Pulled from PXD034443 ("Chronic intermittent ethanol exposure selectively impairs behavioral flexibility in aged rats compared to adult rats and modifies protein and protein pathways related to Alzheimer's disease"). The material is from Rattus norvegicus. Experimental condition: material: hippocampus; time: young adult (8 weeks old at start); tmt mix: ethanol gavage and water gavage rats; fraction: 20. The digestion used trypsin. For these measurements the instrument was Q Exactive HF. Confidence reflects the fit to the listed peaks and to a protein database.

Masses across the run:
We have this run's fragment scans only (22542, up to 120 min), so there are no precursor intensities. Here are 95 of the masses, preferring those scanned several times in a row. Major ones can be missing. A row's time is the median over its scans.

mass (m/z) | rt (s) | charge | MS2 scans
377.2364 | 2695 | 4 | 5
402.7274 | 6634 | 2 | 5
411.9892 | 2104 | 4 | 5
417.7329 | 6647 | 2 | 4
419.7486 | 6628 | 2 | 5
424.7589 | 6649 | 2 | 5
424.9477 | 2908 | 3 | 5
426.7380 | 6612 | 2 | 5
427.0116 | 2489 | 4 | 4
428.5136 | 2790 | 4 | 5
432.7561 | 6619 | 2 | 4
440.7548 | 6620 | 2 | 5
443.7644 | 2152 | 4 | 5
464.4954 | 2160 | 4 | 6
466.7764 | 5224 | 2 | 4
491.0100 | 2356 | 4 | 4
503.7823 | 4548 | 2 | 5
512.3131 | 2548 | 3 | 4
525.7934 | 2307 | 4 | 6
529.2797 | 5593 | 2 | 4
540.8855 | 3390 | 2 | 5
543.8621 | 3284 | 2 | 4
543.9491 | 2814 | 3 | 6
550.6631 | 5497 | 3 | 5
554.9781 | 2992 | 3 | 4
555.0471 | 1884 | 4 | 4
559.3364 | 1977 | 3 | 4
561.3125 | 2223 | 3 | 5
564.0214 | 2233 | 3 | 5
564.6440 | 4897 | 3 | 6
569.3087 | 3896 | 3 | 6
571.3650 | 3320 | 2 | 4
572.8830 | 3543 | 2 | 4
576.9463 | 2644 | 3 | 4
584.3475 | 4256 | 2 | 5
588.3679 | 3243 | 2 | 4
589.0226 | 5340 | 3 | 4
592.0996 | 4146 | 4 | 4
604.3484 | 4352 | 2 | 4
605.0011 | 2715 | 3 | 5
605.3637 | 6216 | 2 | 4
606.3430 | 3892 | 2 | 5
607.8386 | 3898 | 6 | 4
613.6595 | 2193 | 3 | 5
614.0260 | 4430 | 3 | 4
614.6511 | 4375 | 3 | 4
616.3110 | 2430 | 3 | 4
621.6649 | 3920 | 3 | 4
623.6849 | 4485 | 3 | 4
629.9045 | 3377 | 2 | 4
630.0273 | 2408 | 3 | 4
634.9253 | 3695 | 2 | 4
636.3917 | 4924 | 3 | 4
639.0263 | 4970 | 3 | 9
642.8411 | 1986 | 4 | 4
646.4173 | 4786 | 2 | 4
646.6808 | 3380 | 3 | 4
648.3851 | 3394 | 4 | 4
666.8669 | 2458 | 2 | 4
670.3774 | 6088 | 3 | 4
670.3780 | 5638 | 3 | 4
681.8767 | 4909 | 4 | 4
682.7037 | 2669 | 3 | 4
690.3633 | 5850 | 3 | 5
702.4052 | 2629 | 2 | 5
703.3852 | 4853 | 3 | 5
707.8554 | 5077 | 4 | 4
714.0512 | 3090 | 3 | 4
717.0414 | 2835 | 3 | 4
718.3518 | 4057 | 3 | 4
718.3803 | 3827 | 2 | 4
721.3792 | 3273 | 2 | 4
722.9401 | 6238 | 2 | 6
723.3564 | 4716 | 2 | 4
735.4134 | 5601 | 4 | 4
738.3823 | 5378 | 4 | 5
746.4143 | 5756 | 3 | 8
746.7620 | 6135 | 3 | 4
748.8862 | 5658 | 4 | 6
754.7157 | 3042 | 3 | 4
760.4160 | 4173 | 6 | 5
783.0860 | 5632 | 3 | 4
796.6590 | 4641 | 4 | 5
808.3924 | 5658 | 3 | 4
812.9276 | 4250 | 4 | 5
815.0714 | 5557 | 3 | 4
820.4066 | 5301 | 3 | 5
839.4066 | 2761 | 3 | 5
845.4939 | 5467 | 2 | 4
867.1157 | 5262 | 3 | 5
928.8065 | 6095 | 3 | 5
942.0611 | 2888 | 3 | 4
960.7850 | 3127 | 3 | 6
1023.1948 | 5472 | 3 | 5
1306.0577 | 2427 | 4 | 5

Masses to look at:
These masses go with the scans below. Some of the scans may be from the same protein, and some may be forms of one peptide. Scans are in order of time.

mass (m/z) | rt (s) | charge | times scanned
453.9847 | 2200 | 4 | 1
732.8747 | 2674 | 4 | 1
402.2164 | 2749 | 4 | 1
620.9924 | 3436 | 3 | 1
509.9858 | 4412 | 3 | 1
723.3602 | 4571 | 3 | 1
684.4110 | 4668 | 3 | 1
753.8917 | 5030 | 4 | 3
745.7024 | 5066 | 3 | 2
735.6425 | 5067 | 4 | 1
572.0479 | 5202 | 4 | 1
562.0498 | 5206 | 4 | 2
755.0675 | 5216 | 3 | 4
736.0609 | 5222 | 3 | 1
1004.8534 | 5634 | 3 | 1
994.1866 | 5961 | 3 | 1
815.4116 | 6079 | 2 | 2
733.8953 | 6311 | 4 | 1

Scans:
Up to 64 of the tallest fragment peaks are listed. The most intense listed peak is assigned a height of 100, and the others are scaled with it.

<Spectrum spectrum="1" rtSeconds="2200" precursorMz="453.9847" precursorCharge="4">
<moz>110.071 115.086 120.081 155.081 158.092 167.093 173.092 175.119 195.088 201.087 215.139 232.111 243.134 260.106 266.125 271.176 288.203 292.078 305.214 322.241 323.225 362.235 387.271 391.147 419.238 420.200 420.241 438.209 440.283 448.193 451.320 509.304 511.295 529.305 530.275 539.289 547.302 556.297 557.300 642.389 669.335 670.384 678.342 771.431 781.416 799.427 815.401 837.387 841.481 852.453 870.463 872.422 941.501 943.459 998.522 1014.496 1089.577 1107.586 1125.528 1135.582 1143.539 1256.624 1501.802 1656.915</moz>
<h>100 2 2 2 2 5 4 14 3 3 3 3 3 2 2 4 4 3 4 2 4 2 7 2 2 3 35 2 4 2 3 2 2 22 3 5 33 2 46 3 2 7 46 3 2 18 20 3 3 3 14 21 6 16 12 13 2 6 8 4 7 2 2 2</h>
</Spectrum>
First choice: [TMTpro]-DHLEAAGHMC[Carbamidomethyl]VLR
Match probability: 0.99
Source protein: Glycosyltransferase 1 domain-containing protein 1 (Glt1d1, D3ZUX2)
Assignments: 110.07 = immonium H; 158.09 = y1-NH3; 167.09 = int. GH-CO; 173.09 = int. EA-CO; 175.12 = y1; 195.09 = int. GH; 201.09 = int. EA; 215.14 = int. LE-CO; 232.11 = int. C[Carbamidomethyl]V-CO; 243.13 = int. LE; 260.11 = int. C[Carbamidomethyl]V; 266.13 = int. AGH; 271.18 = y2-NH3; 288.20 = y2; 292.08 = int. MC[Carbamidomethyl]; 305.21 = intact tag; 387.27 = y3; 391.15 = int. MC[Carbamidomethyl]V; 420.24 = b1; 529.31 = a2; 530.28 = y4-NH3; 539.29 = b2-H2O; 547.30 = y4; 557.30 = b2; 642.39 = a3; 670.38 = b3; 678.34 = y5; 771.43 = a4; 781.42 = b4-H2O; 799.43 = b4; 815.40 = y6; 852.45 = b5-H2O; 870.46 = b5; 872.42 = y7; 941.50 = b6; 943.46 = y8; 998.52 = b7; 1014.50 = y9; 1107.59 = a8; 1125.53 = y10-H2O; 1135.58 = b8; 1143.54 = y10; 1256.62 = y11

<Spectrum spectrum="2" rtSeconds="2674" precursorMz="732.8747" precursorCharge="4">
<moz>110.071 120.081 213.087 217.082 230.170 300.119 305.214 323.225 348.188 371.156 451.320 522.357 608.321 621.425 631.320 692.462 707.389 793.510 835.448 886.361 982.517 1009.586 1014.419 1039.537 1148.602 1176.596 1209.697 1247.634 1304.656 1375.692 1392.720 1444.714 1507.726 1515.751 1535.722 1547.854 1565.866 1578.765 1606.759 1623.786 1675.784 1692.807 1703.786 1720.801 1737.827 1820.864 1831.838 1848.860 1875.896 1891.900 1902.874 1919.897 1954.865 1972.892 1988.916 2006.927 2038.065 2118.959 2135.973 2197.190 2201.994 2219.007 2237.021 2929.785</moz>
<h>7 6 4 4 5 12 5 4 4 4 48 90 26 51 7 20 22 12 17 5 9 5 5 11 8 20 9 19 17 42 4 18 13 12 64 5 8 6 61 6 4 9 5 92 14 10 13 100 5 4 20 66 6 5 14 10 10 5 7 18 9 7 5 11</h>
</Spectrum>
First choice: [TMTpro]-SSEVQFGHAGAC[Carbamidomethyl]ANQASETAVAK[TMTpro]
Match probability: 0.99
Source protein: ATP-citrate synthase (Acly, P16638)
Assignments: 110.07 = immonium H; 120.08 = immonium F; 217.08 = int. SE; 305.21 = intact tag; 451.32 = y1; 522.36 = y2; 608.32 = b3; 621.43 = y3; 692.46 = y4; 707.39 = b4; 793.51 = y5; 835.45 = b5; 982.52 = b6; 1009.59 = y7; 1039.54 = b7; 1148.60 = a8; 1176.60 = b8; 1247.63 = b9; 1304.66 = b10; 1375.69 = b11; 1507.73 = a12; 1535.72 = b12; 1578.77 = a13; 1606.76 = b13; 1692.81 = a14; 1703.79 = b14-NH3; 1720.80 = b14; 1820.86 = a15; 1831.84 = b15-NH3; 1848.86 = b15; 1891.90 = a16; 1902.87 = b16-NH3; 1919.90 = b16; 1988.92 = b17-H2O; 2006.93 = b17; 2118.96 = b18-NH3; 2135.97 = b18; 2219.01 = b19-H2O; 2237.02 = b19

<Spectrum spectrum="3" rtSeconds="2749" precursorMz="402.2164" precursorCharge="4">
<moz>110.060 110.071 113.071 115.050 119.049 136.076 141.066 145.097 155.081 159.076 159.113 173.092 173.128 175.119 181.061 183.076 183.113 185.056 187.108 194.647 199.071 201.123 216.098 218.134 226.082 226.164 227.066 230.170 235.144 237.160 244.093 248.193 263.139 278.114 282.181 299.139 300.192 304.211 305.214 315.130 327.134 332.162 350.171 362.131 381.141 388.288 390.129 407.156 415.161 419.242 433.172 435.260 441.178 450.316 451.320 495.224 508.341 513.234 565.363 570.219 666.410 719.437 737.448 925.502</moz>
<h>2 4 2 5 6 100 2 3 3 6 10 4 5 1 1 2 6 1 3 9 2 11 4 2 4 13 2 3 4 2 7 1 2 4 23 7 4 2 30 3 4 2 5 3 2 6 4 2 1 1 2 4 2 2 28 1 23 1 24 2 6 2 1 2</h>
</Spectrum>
First choice: ISVYYNEATGGK[TMTpro]
Match probability: 0.99
Source protein: Tubulin beta-5 chain (Tubb5, P69897)
Assignments: 115.05 = int. GG; 136.08 = immonium Y; 141.07 = int. TG-H2O; 145.10 = int. AT-CO; 155.08 = int. AT-H2O; 159.08 = int. TG; 159.11 = int. SV-CO; 173.09 = int. AT; 173.13 = a2; 183.11 = b2-H2O; 187.11 = int. SV; 201.12 = b2; 216.10 = int. TGG; 226.08 = int. NE-H2O; 226.16 = y1 2+; 235.14 = int. VY-CO; 244.09 = int. NE; 263.14 = int. VY; 278.11 = int. YN; 282.18 = b3-H2O; 299.14 = int. YY-CO; 300.19 = b3; 305.21 = intact tag; 315.13 = int. NEA; 327.13 = int. YY; 332.16 = int. SVY-H2O; 350.17 = int. SVY; 407.16 = int. YNE; 441.18 = int. YYN; 451.32 = y1; 508.34 = y2; 513.23 = int. SVYY; 565.36 = y3; 570.22 = int. YYNE; 666.41 = y4; 719.44 = y5-H2O; 737.45 = y5

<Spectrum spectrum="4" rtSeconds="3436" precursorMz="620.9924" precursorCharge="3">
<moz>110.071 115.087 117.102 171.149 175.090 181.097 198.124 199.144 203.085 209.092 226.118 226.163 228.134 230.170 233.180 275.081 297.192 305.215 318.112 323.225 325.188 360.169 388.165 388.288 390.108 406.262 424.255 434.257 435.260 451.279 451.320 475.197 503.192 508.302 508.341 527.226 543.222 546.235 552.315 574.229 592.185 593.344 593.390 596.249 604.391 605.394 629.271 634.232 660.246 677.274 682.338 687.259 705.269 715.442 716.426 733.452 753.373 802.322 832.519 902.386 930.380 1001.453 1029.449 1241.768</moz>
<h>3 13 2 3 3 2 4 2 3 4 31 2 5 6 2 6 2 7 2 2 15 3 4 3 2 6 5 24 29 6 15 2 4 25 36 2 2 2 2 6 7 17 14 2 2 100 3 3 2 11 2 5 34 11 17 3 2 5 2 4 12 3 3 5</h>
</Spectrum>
First choice: MADC[Carbamidomethyl]GGLPQVVQPGK[TMTpro]
Match probability: 0.99
Source protein: Protein NDRG3 (Ndrg3, Q6AYR2)
Assignments: 171.15 = int. VV-CO; 175.09 = a2; 198.12 = int. PQ-CO; 199.14 = int. VV; 203.09 = b2; 226.12 = int. PQ; 226.16 = y1 2+; 228.13 = int. QV; 275.08 = int. C[Carbamidomethyl]GG; 305.22 = intact tag; 318.11 = b3; 325.19 = int. PQV; 388.17 = int. C[Carbamidomethyl]GGL; 390.11 = int. DC[Carbamidomethyl]GG; 424.26 = int. PQVV; 451.32 = y1; 508.34 = y2; 552.32 = int. PQVVQ; 592.19 = b6; 605.39 = y3; 677.27 = a7; 687.26 = b7-H2O; 705.27 = b7; 715.44 = y4-H2O; 716.43 = y4-NH3; 733.45 = y4; 802.32 = b8; 832.52 = y5; 902.39 = a9; 930.38 = b9; 1001.45 = a10; 1029.45 = b10

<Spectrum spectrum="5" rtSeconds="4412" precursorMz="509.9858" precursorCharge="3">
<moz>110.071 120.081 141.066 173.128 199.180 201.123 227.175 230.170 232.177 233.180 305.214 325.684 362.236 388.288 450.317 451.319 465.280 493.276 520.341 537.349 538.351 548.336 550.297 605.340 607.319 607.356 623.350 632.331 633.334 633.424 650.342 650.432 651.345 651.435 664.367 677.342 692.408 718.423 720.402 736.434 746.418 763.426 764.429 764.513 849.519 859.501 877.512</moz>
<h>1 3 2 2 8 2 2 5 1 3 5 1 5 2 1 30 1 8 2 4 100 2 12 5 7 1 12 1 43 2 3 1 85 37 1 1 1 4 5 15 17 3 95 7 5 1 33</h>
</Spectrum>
First choice: [TMTpro]-GMGTLLISK[TMTpro]
Match probability: 0.99
Source protein: Tubulin beta-5 chain (Tubb5, P69897) (or a close relative)
Assignments: 173.13 = int. IS-CO; 199.18 = int. LL-CO; 201.12 = int. IS; 227.18 = int. LL; 305.21 = intact tag; 362.24 = b1; 451.32 = y1; 465.28 = a2; 493.28 = b2; 520.34 = y2-H2O; 538.35 = y2; 550.30 = b3; 623.35 = a4; 633.33 = b4-H2O; 633.42 = y3-H2O; 651.35 = b4; 651.44 = y3; 736.43 = a5; 746.42 = b5-H2O; 764.43 = b5; 764.51 = y4; 849.52 = a6; 859.50 = b6-H2O; 877.51 = b6

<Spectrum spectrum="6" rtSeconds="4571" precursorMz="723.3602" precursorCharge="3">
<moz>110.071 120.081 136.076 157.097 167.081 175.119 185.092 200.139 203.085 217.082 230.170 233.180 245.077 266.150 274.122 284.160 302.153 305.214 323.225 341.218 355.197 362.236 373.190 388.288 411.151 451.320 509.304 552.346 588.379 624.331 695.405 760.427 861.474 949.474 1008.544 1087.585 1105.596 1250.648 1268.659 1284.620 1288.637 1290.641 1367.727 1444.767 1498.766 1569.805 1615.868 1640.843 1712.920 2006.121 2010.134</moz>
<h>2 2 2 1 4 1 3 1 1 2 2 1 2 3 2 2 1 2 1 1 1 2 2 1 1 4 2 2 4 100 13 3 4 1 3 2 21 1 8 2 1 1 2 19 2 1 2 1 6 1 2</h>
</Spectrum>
First choice: DEPSVAAMVYPFTGDHK[TMTpro]
Match probability: 0.99
Source protein: ATP-citrate synthase (Acly, P16638)
Assignments: 110.07 = immonium H; 120.08 = immonium F; 136.08 = immonium Y; 217.08 = a2; 245.08 = b2; 266.15 = int. PSV-H2O; 274.12 = int. AAM; 284.16 = int. PSV; 302.15 = int. AMV; 305.21 = intact tag; 355.20 = int. PSVA; 373.19 = int. VAAM; 411.15 = b4-H2O; 451.32 = y1; 588.38 = y2; 760.43 = y4; 861.47 = y5; 1008.54 = y6; 1087.59 = y7-H2O; 1105.60 = y7; 1250.65 = y8-H2O; 1268.66 = y8; 1367.73 = y9; 1498.77 = y10; 1569.81 = y11; 1640.84 = y12

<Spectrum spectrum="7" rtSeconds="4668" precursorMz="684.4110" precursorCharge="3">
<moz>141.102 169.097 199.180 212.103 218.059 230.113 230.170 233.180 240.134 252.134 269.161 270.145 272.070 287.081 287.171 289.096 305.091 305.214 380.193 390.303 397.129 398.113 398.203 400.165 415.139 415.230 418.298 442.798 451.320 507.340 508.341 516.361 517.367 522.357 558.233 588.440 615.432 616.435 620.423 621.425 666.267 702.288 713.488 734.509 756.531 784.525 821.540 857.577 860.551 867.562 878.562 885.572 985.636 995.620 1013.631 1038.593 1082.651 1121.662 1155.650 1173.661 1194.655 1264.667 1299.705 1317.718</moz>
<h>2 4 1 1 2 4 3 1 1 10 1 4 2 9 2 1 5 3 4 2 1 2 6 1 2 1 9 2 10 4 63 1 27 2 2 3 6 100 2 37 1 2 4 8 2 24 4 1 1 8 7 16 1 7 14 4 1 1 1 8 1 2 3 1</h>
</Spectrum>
First choice: [TMTpro]-LVVPATQC[Carbamidomethyl]GSLIGK[TMTpro]
Match probability: 0.99
Source protein: Poly(rC) binding protein 1 (Pcbp1, A0A8I6AH91)
Assignments: 141.10 = int. PA-CO; 169.10 = int. PA; 212.10 = int. TQ-H2O; 218.06 = int. C[Carbamidomethyl]G; 230.11 = int. TQ; 252.13 = int. PAT-H2O; 270.15 = int. PAT; 287.08 = int. C[Carbamidomethyl]GS-H2O; 289.10 = int. QC[Carbamidomethyl]; 305.09 = int. C[Carbamidomethyl]GS; 305.21 = intact tag; 390.30 = a1; 398.20 = int. PATQ; 418.30 = b1; 451.32 = y1; 508.34 = y2; 517.37 = b2; 558.23 = int. PATQC[Carbamidomethyl]; 588.44 = a3; 616.44 = b3; 621.43 = y3; 713.49 = b4; 734.51 = y4; 756.53 = a5; 784.53 = b5; 821.54 = y5; 857.58 = a6; 860.55 = y6-H2O; 867.56 = b6-H2O; 878.56 = y6; 885.57 = b6; 985.64 = a7; 995.62 = b7-H2O; 1013.63 = b7; 1038.59 = y7; 1155.65 = b8-H2O; 1173.66 = b8; 1299.71 = b10-H2O; 1317.72 = b10

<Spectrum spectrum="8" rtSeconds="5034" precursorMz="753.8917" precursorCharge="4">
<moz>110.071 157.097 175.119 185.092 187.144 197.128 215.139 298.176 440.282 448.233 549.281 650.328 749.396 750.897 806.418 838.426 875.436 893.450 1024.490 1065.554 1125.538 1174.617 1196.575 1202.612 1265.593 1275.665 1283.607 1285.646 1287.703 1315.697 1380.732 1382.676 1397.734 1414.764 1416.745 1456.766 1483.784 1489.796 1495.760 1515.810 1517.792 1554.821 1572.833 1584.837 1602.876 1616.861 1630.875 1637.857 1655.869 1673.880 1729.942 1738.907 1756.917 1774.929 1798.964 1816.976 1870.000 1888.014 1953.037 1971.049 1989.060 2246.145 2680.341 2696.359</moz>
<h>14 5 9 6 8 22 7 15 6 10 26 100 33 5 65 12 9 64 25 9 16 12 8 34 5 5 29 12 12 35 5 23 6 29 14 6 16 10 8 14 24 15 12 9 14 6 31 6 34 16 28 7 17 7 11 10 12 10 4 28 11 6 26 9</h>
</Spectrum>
First choice: [TMTpro]-LTTPTYGDLNHLVSATMSGVTTC[Carbamidomethyl]LR
Match probability: 0.99
Source protein: Tubulin beta-5 chain (Tubb5, P69897) (or a close relative)
Assignments: 110.07 = immonium H; 157.10 = int. GV; 175.12 = y1; 448.23 = y3; 549.28 = y4; 650.33 = y5; 749.40 = y6; 806.42 = y7; 875.44 = y8-H2O; 893.45 = y8; 1024.49 = y9; 1125.54 = y10; 1196.58 = y11; 1265.59 = y12-H2O; 1283.61 = y12; 1380.73 = b10; 1382.68 = y13; 1489.80 = a11; 1495.76 = y14; 1517.79 = b11; 1602.88 = a12; 1630.88 = b12; 1729.94 = b13; 1798.96 = b14-H2O; 1816.98 = b14; 1870.00 = b15-H2O; 1888.01 = b15; 1971.05 = b16-H2O; 1989.06 = b16; 2246.15 = b19-H2O

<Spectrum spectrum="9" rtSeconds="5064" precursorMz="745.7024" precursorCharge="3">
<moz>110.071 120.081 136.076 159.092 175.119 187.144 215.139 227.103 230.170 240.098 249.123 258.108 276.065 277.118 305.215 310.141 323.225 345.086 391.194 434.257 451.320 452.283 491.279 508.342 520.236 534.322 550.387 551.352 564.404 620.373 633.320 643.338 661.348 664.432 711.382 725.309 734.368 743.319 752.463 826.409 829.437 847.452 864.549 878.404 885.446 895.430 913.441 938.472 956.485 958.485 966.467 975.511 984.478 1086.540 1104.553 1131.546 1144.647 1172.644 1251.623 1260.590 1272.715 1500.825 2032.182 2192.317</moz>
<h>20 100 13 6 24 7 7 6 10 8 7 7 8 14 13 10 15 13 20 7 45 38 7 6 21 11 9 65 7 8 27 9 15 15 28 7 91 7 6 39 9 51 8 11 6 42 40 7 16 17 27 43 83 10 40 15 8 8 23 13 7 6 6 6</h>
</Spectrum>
First choice: [TMTpro]-FVC[Carbamidomethyl]DSAFEQITLESER
Match probability: 0.99
Source protein: Pre-mRNA processing factor 40 homolog B (Prpf40b, A0ABK0M0G0)
Assignments: 120.08 = immonium F; 175.12 = y1; 187.14 = int. IT-CO; 215.14 = int. IT; 240.10 = int. EQ-H2O; 249.12 = int. FE-CO; 258.11 = int. EQ; 276.07 = int. C[Carbamidomethyl]D; 277.12 = int. FE; 305.22 = intact tag; 391.19 = y3; 452.28 = b1; 520.24 = y4; 551.35 = b2; 633.32 = y5; 711.38 = b3; 734.37 = y6; 826.41 = b4; 829.44 = y7-H2O; 847.45 = y7; 885.45 = a5; 895.43 = b5-H2O; 913.44 = b5; 956.49 = a6; 958.49 = y8-NH3; 966.47 = b6-H2O; 975.51 = y8; 984.48 = b6; 1086.54 = y9-H2O; 1104.55 = y9; 1131.55 = b7; 1251.62 = y10; 1260.59 = b8

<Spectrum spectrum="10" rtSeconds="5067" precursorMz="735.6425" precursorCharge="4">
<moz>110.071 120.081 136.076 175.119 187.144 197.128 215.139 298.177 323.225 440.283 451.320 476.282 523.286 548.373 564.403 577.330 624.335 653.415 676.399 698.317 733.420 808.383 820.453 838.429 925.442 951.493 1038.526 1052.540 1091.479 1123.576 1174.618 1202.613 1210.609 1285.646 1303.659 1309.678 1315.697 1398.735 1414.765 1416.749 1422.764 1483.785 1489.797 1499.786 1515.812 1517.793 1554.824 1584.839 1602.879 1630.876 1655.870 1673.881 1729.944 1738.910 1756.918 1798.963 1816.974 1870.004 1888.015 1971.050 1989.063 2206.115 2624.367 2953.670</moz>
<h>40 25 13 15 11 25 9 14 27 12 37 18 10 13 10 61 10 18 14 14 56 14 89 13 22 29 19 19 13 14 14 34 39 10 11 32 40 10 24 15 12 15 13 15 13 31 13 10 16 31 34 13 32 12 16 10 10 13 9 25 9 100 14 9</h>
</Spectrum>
First choice: [TMTpro]-LTTPTYGDLNHLVSATMSGVTTSLR
Match probability: 0.99
Source protein: a variant or close relative of Tubulin beta-5 chain (Tubb5, P69897)
Assignments: 110.07 = immonium H; 136.08 = immonium Y; 175.12 = y1; 476.28 = y4; 577.33 = y5; 676.40 = y6; 733.42 = y7; 820.45 = y8; 951.49 = y9; 1052.54 = y10; 1123.58 = y11; 1210.61 = y12; 1309.68 = y13; 1422.76 = y14; 1489.80 = a11; 1499.79 = b11-H2O; 1517.79 = b11; 1602.88 = a12; 1630.88 = b12; 1729.94 = b13; 1798.96 = b14-H2O; 1816.97 = b14; 1870.00 = b15-H2O; 1888.02 = b15; 1971.05 = b16-H2O; 1989.06 = b16

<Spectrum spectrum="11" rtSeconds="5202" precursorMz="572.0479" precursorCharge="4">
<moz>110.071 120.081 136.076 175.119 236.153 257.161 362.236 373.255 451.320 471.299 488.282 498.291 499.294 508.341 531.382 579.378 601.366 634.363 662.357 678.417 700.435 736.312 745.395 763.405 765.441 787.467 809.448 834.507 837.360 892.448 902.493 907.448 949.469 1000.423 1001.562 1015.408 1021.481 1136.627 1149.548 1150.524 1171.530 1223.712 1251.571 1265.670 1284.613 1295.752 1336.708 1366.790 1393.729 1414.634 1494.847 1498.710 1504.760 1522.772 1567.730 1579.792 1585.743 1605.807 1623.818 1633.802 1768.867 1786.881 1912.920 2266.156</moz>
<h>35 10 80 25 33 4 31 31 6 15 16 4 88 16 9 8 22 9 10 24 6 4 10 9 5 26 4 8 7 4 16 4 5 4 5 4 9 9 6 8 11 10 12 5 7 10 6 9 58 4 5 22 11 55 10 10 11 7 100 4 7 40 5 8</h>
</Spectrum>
First choice: [TMTpro]-GHYTEGAELVDSVLDVVR with a sodium ion in place of a proton (+21.982 Da); the site is not settled
Match probability: 0.90
Source protein: Tubulin beta-5 chain (Tubb5, P69897) (or a close relative)
Assignments: 110.07 = immonium H; 136.08 = immonium Y; 175.12 = y1; 257.16 = y2-NH3; 362.24 = b1; 373.26 = y3; 471.30 = a2; 488.28 = y4; 499.29 = b2; 601.37 = y5; 634.36 = a3; 662.36 = b3; 700.44 = y6; 745.40 = b4-H2O; 763.41 = b4; 787.47 = y7; 892.45 = b5; 902.49 = y8; 949.47 = b6; 1001.56 = y9; 1171.53 = b8; 1265.67 = y11; 1284.61 = b9; 1336.71 = y12; 1393.73 = y13; 1498.71 = b11; 1504.76 = y14-H2O; 1522.77 = y14; 1567.73 = b12-H2O; 1585.74 = b12; 1605.81 = y15-H2O; 1623.82 = y15; 1768.87 = y16-H2O; 1786.88 = y16; 1912.92 = b15

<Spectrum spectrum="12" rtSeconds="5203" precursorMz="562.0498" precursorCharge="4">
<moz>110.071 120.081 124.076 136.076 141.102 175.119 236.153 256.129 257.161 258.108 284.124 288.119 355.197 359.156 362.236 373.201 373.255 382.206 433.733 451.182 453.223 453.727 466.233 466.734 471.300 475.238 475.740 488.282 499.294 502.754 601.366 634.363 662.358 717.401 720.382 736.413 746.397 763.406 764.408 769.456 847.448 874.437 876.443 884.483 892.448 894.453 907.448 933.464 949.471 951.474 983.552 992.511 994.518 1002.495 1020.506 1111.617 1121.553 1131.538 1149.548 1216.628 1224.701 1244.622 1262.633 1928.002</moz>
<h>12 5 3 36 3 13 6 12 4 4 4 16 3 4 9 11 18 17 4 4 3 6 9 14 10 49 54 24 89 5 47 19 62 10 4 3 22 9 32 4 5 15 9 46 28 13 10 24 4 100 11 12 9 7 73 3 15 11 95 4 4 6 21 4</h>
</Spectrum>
Against scan 11, this peptide measures about 39.99 Da lighter. Recurring here: that scan's b3, b4, b5, b6, y1, y3, y4 and y5.
First choice: [TMTpro]-GHYTEGAELVDS[Dehydrated]VLDVVR
Match probability: 0.70
Close rivals: [TMTpro]-GHYTEGAELVD[Dehydrated]SVLDVVR - 0.15
Source protein: Tubulin beta-5 chain (Tubb5, P69897) (or a close relative)
Assignments (top candidate): 110.07 = immonium H; 136.08 = immonium Y; 175.12 = y1; 257.16 = y2-NH3; 258.11 = int. EGA; 284.12 = int. VDS[Dehydrated]; 288.12 = int. TEG; 359.16 = int. TEGA; 362.24 = b1; 373.20 = b4-H2O 2+; 373.26 = y3; 382.21 = b4 2+; 451.18 = int. YTEG; 466.23 = b6-H2O 2+; 471.30 = a2; 475.24 = b6 2+; 475.74 = b6 2+ 13C; 488.28 = y4; 499.29 = b2; 601.37 = y5; 634.36 = a3; 662.36 = b3; 763.41 = b4; 769.46 = y7; 874.44 = b5-H2O; 884.48 = y8; 892.45 = b5; 933.46 = y17-H2O 2+; 949.47 = b6; 983.55 = y9; 992.51 = a7; 1002.50 = b7-H2O; 1020.51 = b7; 1121.55 = a8; 1131.54 = b8-H2O; 1149.55 = b8; 1244.62 = b9-H2O; 1262.63 = b9

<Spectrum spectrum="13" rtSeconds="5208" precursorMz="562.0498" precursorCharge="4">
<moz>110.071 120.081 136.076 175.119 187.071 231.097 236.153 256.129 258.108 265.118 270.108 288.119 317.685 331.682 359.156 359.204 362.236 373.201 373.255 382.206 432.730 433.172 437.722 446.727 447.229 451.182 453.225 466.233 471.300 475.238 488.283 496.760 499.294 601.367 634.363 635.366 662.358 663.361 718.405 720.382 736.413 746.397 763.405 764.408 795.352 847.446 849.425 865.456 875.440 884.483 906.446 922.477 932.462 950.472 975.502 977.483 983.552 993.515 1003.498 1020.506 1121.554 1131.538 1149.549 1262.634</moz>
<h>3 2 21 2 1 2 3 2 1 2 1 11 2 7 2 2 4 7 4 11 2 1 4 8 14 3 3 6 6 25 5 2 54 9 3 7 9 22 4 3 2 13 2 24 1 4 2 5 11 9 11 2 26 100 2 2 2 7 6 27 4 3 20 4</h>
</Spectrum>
Compared with scan 11, the neutral mass is about 39.99 Da lighter. The peaks in common include that scan's b1, b2, b3, b4, y1, y3, y4 and y5.
First choice: [TMTpro]-GHYTEGAELVDS[Dehydrated]VLDVVR
Match probability: 0.55
Close rivals: [TMTpro]-GHYTEGAELVD[Dehydrated]SVLDVVR - 0.35
Source protein: Tubulin beta-5 chain (Tubb5, P69897) (or a close relative)
Assignments (top candidate): 110.07 = immonium H; 136.08 = immonium Y; 175.12 = y1; 187.07 = int. EG; 231.10 = int. TE; 258.11 = int. EGA; 265.12 = int. YT; 270.11 = int. TEG-H2O; 288.12 = int. TEG; 331.68 = b3 2+; 359.16 = int. TEGA; 362.24 = b1; 373.20 = b4-H2O 2+; 373.26 = y3; 382.21 = b4 2+; 437.72 = b5-H2O 2+; 446.73 = b5 2+; 451.18 = int. YTEG; 466.23 = b6-H2O 2+; 471.30 = a2; 475.24 = b6 2+; 488.28 = y4; 499.29 = b2; 601.37 = y5; 634.36 = a3; 662.36 = b3; 763.41 = b4; 884.48 = y8; 983.55 = y9; 1020.51 = b7; 1121.55 = a8; 1131.54 = b8-H2O; 1149.55 = b8; 1262.63 = b9

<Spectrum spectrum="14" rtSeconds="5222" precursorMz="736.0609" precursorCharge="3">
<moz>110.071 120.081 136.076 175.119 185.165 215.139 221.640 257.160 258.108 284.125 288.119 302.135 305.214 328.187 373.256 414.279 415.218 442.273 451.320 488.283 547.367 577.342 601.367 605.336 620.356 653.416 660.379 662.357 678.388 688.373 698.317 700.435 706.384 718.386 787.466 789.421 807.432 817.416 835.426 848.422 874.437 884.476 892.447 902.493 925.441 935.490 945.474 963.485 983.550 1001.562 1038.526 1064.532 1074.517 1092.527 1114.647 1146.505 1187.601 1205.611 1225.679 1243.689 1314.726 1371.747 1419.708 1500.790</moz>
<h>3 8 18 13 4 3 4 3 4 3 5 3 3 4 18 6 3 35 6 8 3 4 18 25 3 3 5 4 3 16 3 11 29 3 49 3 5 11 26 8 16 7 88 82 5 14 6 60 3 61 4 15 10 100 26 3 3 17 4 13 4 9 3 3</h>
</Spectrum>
Relative to scan 11, the neutral mass is about 79.00 Da lighter. The peaks in common include that scan's y1, y3, y4, y5, y6, y7, y8 and y9. Shifted by that mass: that scan's b8 to 1092.53 (b7 here), b9 to 1205.61 (b8 here), b11 to 1419.71 (b10 here), y13 to 1314.73 (y12 here).
First choice: [TMTpro]-HYTEGAELVDSVLDVVR
Match probability: 0.99
Source protein: Tubulin beta-5 chain (Tubb5, P69897) (or a close relative)
Assignments: 110.07 = immonium H; 136.08 = immonium Y; 175.12 = y1; 221.64 = b1 2+; 257.16 = y2-NH3; 258.11 = int. EGA; 284.13 = int. VDS-H2O; 288.12 = int. TEG; 302.14 = int. VDS; 305.21 = intact tag; 328.19 = int. LVD; 373.26 = y3; 414.28 = a1; 415.22 = int. LVDS; 442.27 = b1; 488.28 = y4; 577.34 = a2; 601.37 = y5; 605.34 = b2; 678.39 = a3; 688.37 = b3-H2O; 700.44 = y6; 706.38 = b3; 787.47 = y7; 807.43 = a4; 817.42 = b4-H2O; 835.43 = b4; 874.44 = b5-H2O; 884.48 = y8-H2O; 892.45 = b5; 902.49 = y8; 935.49 = a6; 945.47 = b6-H2O; 963.49 = b6; 983.55 = y9-H2O; 1001.56 = y9; 1064.53 = a7; 1074.52 = b7-H2O; 1092.53 = b7; 1114.65 = y10; 1187.60 = b8-H2O; 1205.61 = b8; 1225.68 = y11-H2O; 1243.69 = y11; 1314.73 = y12; 1371.75 = y13; 1419.71 = b10; 1500.79 = y14

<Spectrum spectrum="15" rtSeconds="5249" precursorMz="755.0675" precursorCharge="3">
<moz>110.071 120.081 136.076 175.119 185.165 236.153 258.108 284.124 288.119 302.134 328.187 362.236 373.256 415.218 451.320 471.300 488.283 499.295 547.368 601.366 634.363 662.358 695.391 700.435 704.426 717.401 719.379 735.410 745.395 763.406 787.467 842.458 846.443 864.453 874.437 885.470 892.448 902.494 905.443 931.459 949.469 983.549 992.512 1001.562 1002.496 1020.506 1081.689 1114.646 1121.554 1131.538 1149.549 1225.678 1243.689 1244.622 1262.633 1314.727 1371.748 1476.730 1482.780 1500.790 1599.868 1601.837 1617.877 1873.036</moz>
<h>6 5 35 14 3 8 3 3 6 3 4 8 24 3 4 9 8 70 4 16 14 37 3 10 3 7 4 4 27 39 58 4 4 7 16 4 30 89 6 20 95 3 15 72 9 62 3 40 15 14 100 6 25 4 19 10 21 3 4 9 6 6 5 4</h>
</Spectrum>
Compared with scan 11, this peptide measures about 21.98 Da lighter. The peaks in common include that scan's y1, y3, y4, y5, y6, y7, y8 and y9. Moved by the same mass: that scan's b8 to 1149.55, b9 to 1262.63, b11 to 1476.73, y11 to 1243.69, y12 to 1314.73.
First choice: [TMTpro]-GHYTEGAELVDSVLDVVR
Match probability: 0.99
Source protein: Tubulin beta-5 chain (Tubb5, P69897) (or a close relative)
Assignments: 110.07 = immonium H; 136.08 = immonium Y; 175.12 = y1; 258.11 = int. EGA; 284.12 = int. VDS-H2O; 288.12 = int. TEG; 302.13 = int. VDS; 328.19 = int. LVD; 362.24 = b1; 373.26 = y3; 415.22 = int. LVDS; 471.30 = a2; 488.28 = y4; 499.30 = b2; 601.37 = y5; 634.36 = a3; 662.36 = b3; 700.44 = y6; 735.41 = a4; 745.40 = b4-H2O; 763.41 = b4; 787.47 = y7; 864.45 = a5; 874.44 = b5-H2O; 885.47 = y8-NH3; 892.45 = b5; 902.49 = y8; 931.46 = b6-H2O; 949.47 = b6; 983.55 = y9-H2O; 992.51 = a7; 1001.56 = y9; 1002.50 = b7-H2O; 1020.51 = b7; 1114.65 = y10; 1121.55 = a8; 1131.54 = b8-H2O; 1149.55 = b8; 1225.68 = y11-H2O; 1243.69 = y11; 1244.62 = b9-H2O; 1262.63 = b9; 1314.73 = y12; 1371.75 = y13; 1476.73 = b11; 1482.78 = y14-H2O; 1500.79 = y14; 1601.84 = y15

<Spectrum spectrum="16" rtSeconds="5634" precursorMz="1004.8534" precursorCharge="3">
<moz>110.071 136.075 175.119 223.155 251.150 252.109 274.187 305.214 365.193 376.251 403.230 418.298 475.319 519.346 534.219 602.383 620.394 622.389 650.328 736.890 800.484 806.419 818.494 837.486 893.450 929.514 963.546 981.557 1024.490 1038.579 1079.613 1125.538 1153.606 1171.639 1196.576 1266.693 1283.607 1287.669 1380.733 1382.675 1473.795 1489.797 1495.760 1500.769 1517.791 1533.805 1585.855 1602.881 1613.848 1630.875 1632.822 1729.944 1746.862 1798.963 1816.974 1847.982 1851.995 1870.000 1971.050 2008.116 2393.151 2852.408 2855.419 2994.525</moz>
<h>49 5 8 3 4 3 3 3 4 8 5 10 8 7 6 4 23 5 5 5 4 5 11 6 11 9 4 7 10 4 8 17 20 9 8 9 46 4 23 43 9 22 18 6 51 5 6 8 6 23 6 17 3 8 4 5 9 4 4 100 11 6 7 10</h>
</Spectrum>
The same neutral mass as scan 8, at another charge, but 10 min later. Recurring here: scan 8's y7, y8, y9, y10, y11, y12, y13 and y14.
First choice: [TMTpro]-LTTPTYGDLNHLVSATMSGVTTC[Carbamidomethyl]LR
Match probability: 0.99
Source protein: Tubulin beta-5 chain (Tubb5, P69897) (or a close relative)
Assignments: 110.07 = immonium H; 136.08 = immonium Y; 175.12 = y1; 223.16 = int. HL-CO; 251.15 = int. HL; 252.11 = int. NH; 305.21 = intact tag; 365.19 = int. LNH; 418.30 = b1; 519.35 = b2; 534.22 = int. PTYGD; 602.38 = b3-H2O; 620.39 = b3; 650.33 = y5; 800.48 = b5-H2O; 806.42 = y7; 818.49 = b5; 893.45 = y8; 963.55 = b6-H2O; 981.56 = b6; 1024.49 = y9; 1038.58 = b7; 1125.54 = y10; 1153.61 = b8; 1196.58 = y11; 1266.69 = b9; 1283.61 = y12; 1380.73 = b10; 1382.68 = y13; 1489.80 = a11; 1495.76 = y14; 1500.77 = b11-NH3; 1517.79 = b11; 1602.88 = a12; 1613.85 = b12-NH3; 1630.88 = b12; 1632.82 = y15; 1729.94 = b13; 1746.86 = y16; 1798.96 = b14-H2O; 1816.97 = b14; 1870.00 = b15-H2O; 1971.05 = b16-H2O; 2393.15 = y22

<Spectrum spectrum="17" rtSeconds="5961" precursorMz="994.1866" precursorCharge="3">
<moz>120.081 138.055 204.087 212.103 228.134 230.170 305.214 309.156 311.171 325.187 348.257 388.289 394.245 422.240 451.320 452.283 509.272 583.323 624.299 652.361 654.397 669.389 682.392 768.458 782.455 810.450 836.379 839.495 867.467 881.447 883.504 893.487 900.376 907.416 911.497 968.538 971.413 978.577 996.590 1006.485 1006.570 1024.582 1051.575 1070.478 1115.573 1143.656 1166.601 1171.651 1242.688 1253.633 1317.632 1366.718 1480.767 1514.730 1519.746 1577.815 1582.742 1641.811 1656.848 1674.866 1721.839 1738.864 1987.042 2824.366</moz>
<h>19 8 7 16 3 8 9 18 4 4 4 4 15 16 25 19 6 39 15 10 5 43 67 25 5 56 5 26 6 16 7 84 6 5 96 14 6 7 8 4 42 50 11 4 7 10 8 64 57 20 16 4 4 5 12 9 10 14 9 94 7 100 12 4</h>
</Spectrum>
First choice: [TMTpro]-FMVQTIFAPPNISDM[Oxidation]EAVW[Dioxidation]K[TMTpro]
Match probability: 0.90
Source protein: Vesicle-associated membrane protein-associated protein A (Vapa, Q9Z270)
Assignments: 120.08 = immonium F; 212.10 = int. PN; 228.13 = int. VQ; 305.21 = intact tag; 309.16 = int. PPN; 325.19 = int. PNI; 422.24 = int. PPNI; 451.32 = y1; 452.28 = b1; 509.27 = int. PPNIS; 583.32 = b2; 624.30 = int. PPNISD; 652.36 = y2-NH3; 654.40 = a3; 669.39 = y2; 682.39 = b3; 768.46 = y3; 782.46 = a4; 810.45 = b4; 839.50 = y4; 883.50 = a5; 893.49 = b5-H2O; 911.50 = b5; 968.54 = y5; 996.59 = a6; 1006.57 = b6-H2O; 1024.58 = b6; 1051.58 = y6-CH4SO; 1115.57 = y6; 1143.66 = a7; 1166.60 = y7-CH4SO; 1171.65 = b7; 1242.69 = b8; 1253.63 = y8-CH4SO; 1317.63 = y8; 1366.72 = y9-CH4SO; 1480.77 = y10-CH4SO; 1577.82 = y11-CH4SO; 1641.81 = y11; 1674.87 = y12-CH4SO; 1721.84 = y12-NH3; 1738.86 = y12

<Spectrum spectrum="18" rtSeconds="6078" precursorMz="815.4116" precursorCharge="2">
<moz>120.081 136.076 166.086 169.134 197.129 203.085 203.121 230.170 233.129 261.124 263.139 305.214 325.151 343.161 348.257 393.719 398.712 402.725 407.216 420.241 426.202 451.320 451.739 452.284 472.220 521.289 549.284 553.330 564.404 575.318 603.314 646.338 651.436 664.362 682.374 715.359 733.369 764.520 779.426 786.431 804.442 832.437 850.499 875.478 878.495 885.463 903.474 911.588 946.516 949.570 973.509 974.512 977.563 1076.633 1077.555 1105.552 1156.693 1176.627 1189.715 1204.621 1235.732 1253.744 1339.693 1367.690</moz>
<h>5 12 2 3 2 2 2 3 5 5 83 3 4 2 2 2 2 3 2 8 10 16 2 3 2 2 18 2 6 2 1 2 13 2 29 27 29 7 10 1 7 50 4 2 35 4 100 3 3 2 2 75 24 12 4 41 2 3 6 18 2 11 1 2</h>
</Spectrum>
First choice: [TMTpro]-DEPSVAAMVYPF
Match probability: 0.99
Source protein: ATP-citrate synthase (Acly, P16638)
Assignments: 120.08 = immonium F; 136.08 = immonium Y; 166.09 = y1; 203.09 = int. AM; 233.13 = int. YP-CO; 261.12 = int. YP; 263.14 = y2; 305.21 = intact tag; 420.24 = b1; 426.20 = y3; 521.29 = a2; 549.28 = b2; 646.34 = b3; 715.36 = b4-H2O; 733.37 = b4; 804.44 = a5; 832.44 = b5; 875.48 = a6; 885.46 = b6-H2O; 903.47 = b6; 946.52 = a7; 974.51 = b7; 1077.56 = a8; 1105.55 = b8; 1176.63 = a9; 1204.62 = b9; 1339.69 = a10; 1367.69 = b10

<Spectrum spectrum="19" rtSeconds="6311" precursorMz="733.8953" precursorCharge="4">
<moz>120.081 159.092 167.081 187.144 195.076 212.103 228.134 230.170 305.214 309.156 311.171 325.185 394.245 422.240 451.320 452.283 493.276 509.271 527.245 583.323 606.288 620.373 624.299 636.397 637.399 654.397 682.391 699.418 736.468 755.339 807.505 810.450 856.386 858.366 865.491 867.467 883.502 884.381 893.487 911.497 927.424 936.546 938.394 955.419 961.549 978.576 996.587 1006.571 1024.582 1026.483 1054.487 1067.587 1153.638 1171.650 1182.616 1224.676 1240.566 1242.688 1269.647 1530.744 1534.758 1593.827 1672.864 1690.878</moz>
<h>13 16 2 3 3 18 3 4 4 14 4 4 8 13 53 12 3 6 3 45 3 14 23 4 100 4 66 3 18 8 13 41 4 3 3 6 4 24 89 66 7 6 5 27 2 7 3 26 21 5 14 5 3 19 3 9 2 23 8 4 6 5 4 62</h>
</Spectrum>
Compared with scan 17, the neutral mass is about 47.99 Da lighter. Recurring here: that scan's b2, b3, b4, b5, b6, b7, b8 and y1. Moved by the same mass: scan 17's y6 to 1067.59, y8 to 1269.65, y11 to 1593.83, y12 to 1690.88.
First choice: [TMTpro]-FMVQTIFAPPNISDMEAVWK[TMTpro]
Match probability: 0.99
Source protein: Vesicle-associated membrane protein-associated protein A (Vapa, Q9Z270)
Assignments: 120.08 = immonium F; 159.09 = immonium W; 212.10 = int. PN; 228.13 = int. VQ; 305.21 = intact tag; 309.16 = int. PPN; 325.19 = int. PNI; 422.24 = int. PPNI; 451.32 = y1; 452.28 = b1; 509.27 = int. PPNIS; 527.25 = int. PNISD; 583.32 = b2; 620.37 = y2-NH3; 624.30 = int. PPNISD; 637.40 = y2; 654.40 = a3; 682.39 = b3; 736.47 = y3; 807.51 = y4; 810.45 = b4; 883.50 = a5; 893.49 = b5-H2O; 911.50 = b5; 936.55 = y5; 996.59 = a6; 1006.57 = b6-H2O; 1024.58 = b6; 1067.59 = y6; 1153.64 = b7-H2O; 1171.65 = b7; 1182.62 = y7; 1224.68 = b8-H2O; 1242.69 = b8; 1269.65 = y8; 1593.83 = y11; 1672.86 = y12-H2O; 1690.88 = y12

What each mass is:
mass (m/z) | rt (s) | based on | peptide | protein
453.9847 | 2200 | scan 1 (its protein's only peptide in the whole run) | [TMTpro]-DHLEAAGHMC[Carbamidomethyl]VLR | Glt1d1 (rests on one peptide)
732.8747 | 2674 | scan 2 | [TMTpro]-SSEVQFGHAGAC[Carbamidomethyl]ANQASETAVAK[TMTpro] | Acly
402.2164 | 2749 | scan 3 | ISVYYNEATGGK[TMTpro] | Tubb5
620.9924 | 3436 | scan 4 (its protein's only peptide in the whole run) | MADC[Carbamidomethyl]GGLPQVVQPGK[TMTpro] | Ndrg3 (rests on one peptide)
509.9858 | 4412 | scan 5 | [TMTpro]-GMGTLLISK[TMTpro] | Tubb5 (or a close relative)
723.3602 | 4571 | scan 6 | DEPSVAAMVYPFTGDHK[TMTpro] | Acly
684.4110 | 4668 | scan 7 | [TMTpro]-LVVPATQC[Carbamidomethyl]GSLIGK[TMTpro] | Pcbp1
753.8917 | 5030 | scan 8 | [TMTpro]-LTTPTYGDLNHLVSATMSGVTTC[Carbamidomethyl]LR | Tubb5 (or a close relative)
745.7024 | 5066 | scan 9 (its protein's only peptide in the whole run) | [TMTpro]-FVC[Carbamidomethyl]DSAFEQITLESER | Prpf40b (rests on one peptide)
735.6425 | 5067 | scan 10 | [TMTpro]-LTTPTYGDLNHLVSATMSGVTTSLR | a variant or close relative of Tubb5
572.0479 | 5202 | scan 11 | [TMTpro]-GHYTEGAELVDSVLDVVR with a sodium ion in place of a proton (+21.982 Da) (unlocalised) | Tubb5 (or a close relative)
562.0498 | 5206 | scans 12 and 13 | [TMTpro]-GHYTEGAELVDS[Dehydrated]VLDVVR (site uncertain) | Tubb5 (or a close relative)
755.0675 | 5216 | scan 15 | [TMTpro]-GHYTEGAELVDSVLDVVR | Tubb5 (or a close relative)
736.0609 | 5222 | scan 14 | [TMTpro]-HYTEGAELVDSVLDVVR | Tubb5 (or a close relative)
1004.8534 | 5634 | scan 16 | [TMTpro]-LTTPTYGDLNHLVSATMSGVTTC[Carbamidomethyl]LR | Tubb5 (or a close relative)
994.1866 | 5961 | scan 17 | [TMTpro]-FMVQTIFAPPNISDM[Oxidation]EAVW[Dioxidation]K[TMTpro] | Vapa
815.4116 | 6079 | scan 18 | [TMTpro]-DEPSVAAMVYPF | Acly
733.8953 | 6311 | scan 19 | [TMTpro]-FMVQTIFAPPNISDMEAVWK[TMTpro] | Vapa

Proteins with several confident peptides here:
- Scans 2, 6 and 18: 3 peptides of ATP-citrate synthase (Acly, P16638). These scans cover residues 521-537 and 752-774 of its 1100 residues.
- Scans 3, 5, 8, 10, 11, 12, 13, 14, 15 and 16: 6 peptides of Tubulin beta-5 chain (Tubb5, P69897) or of its close relatives.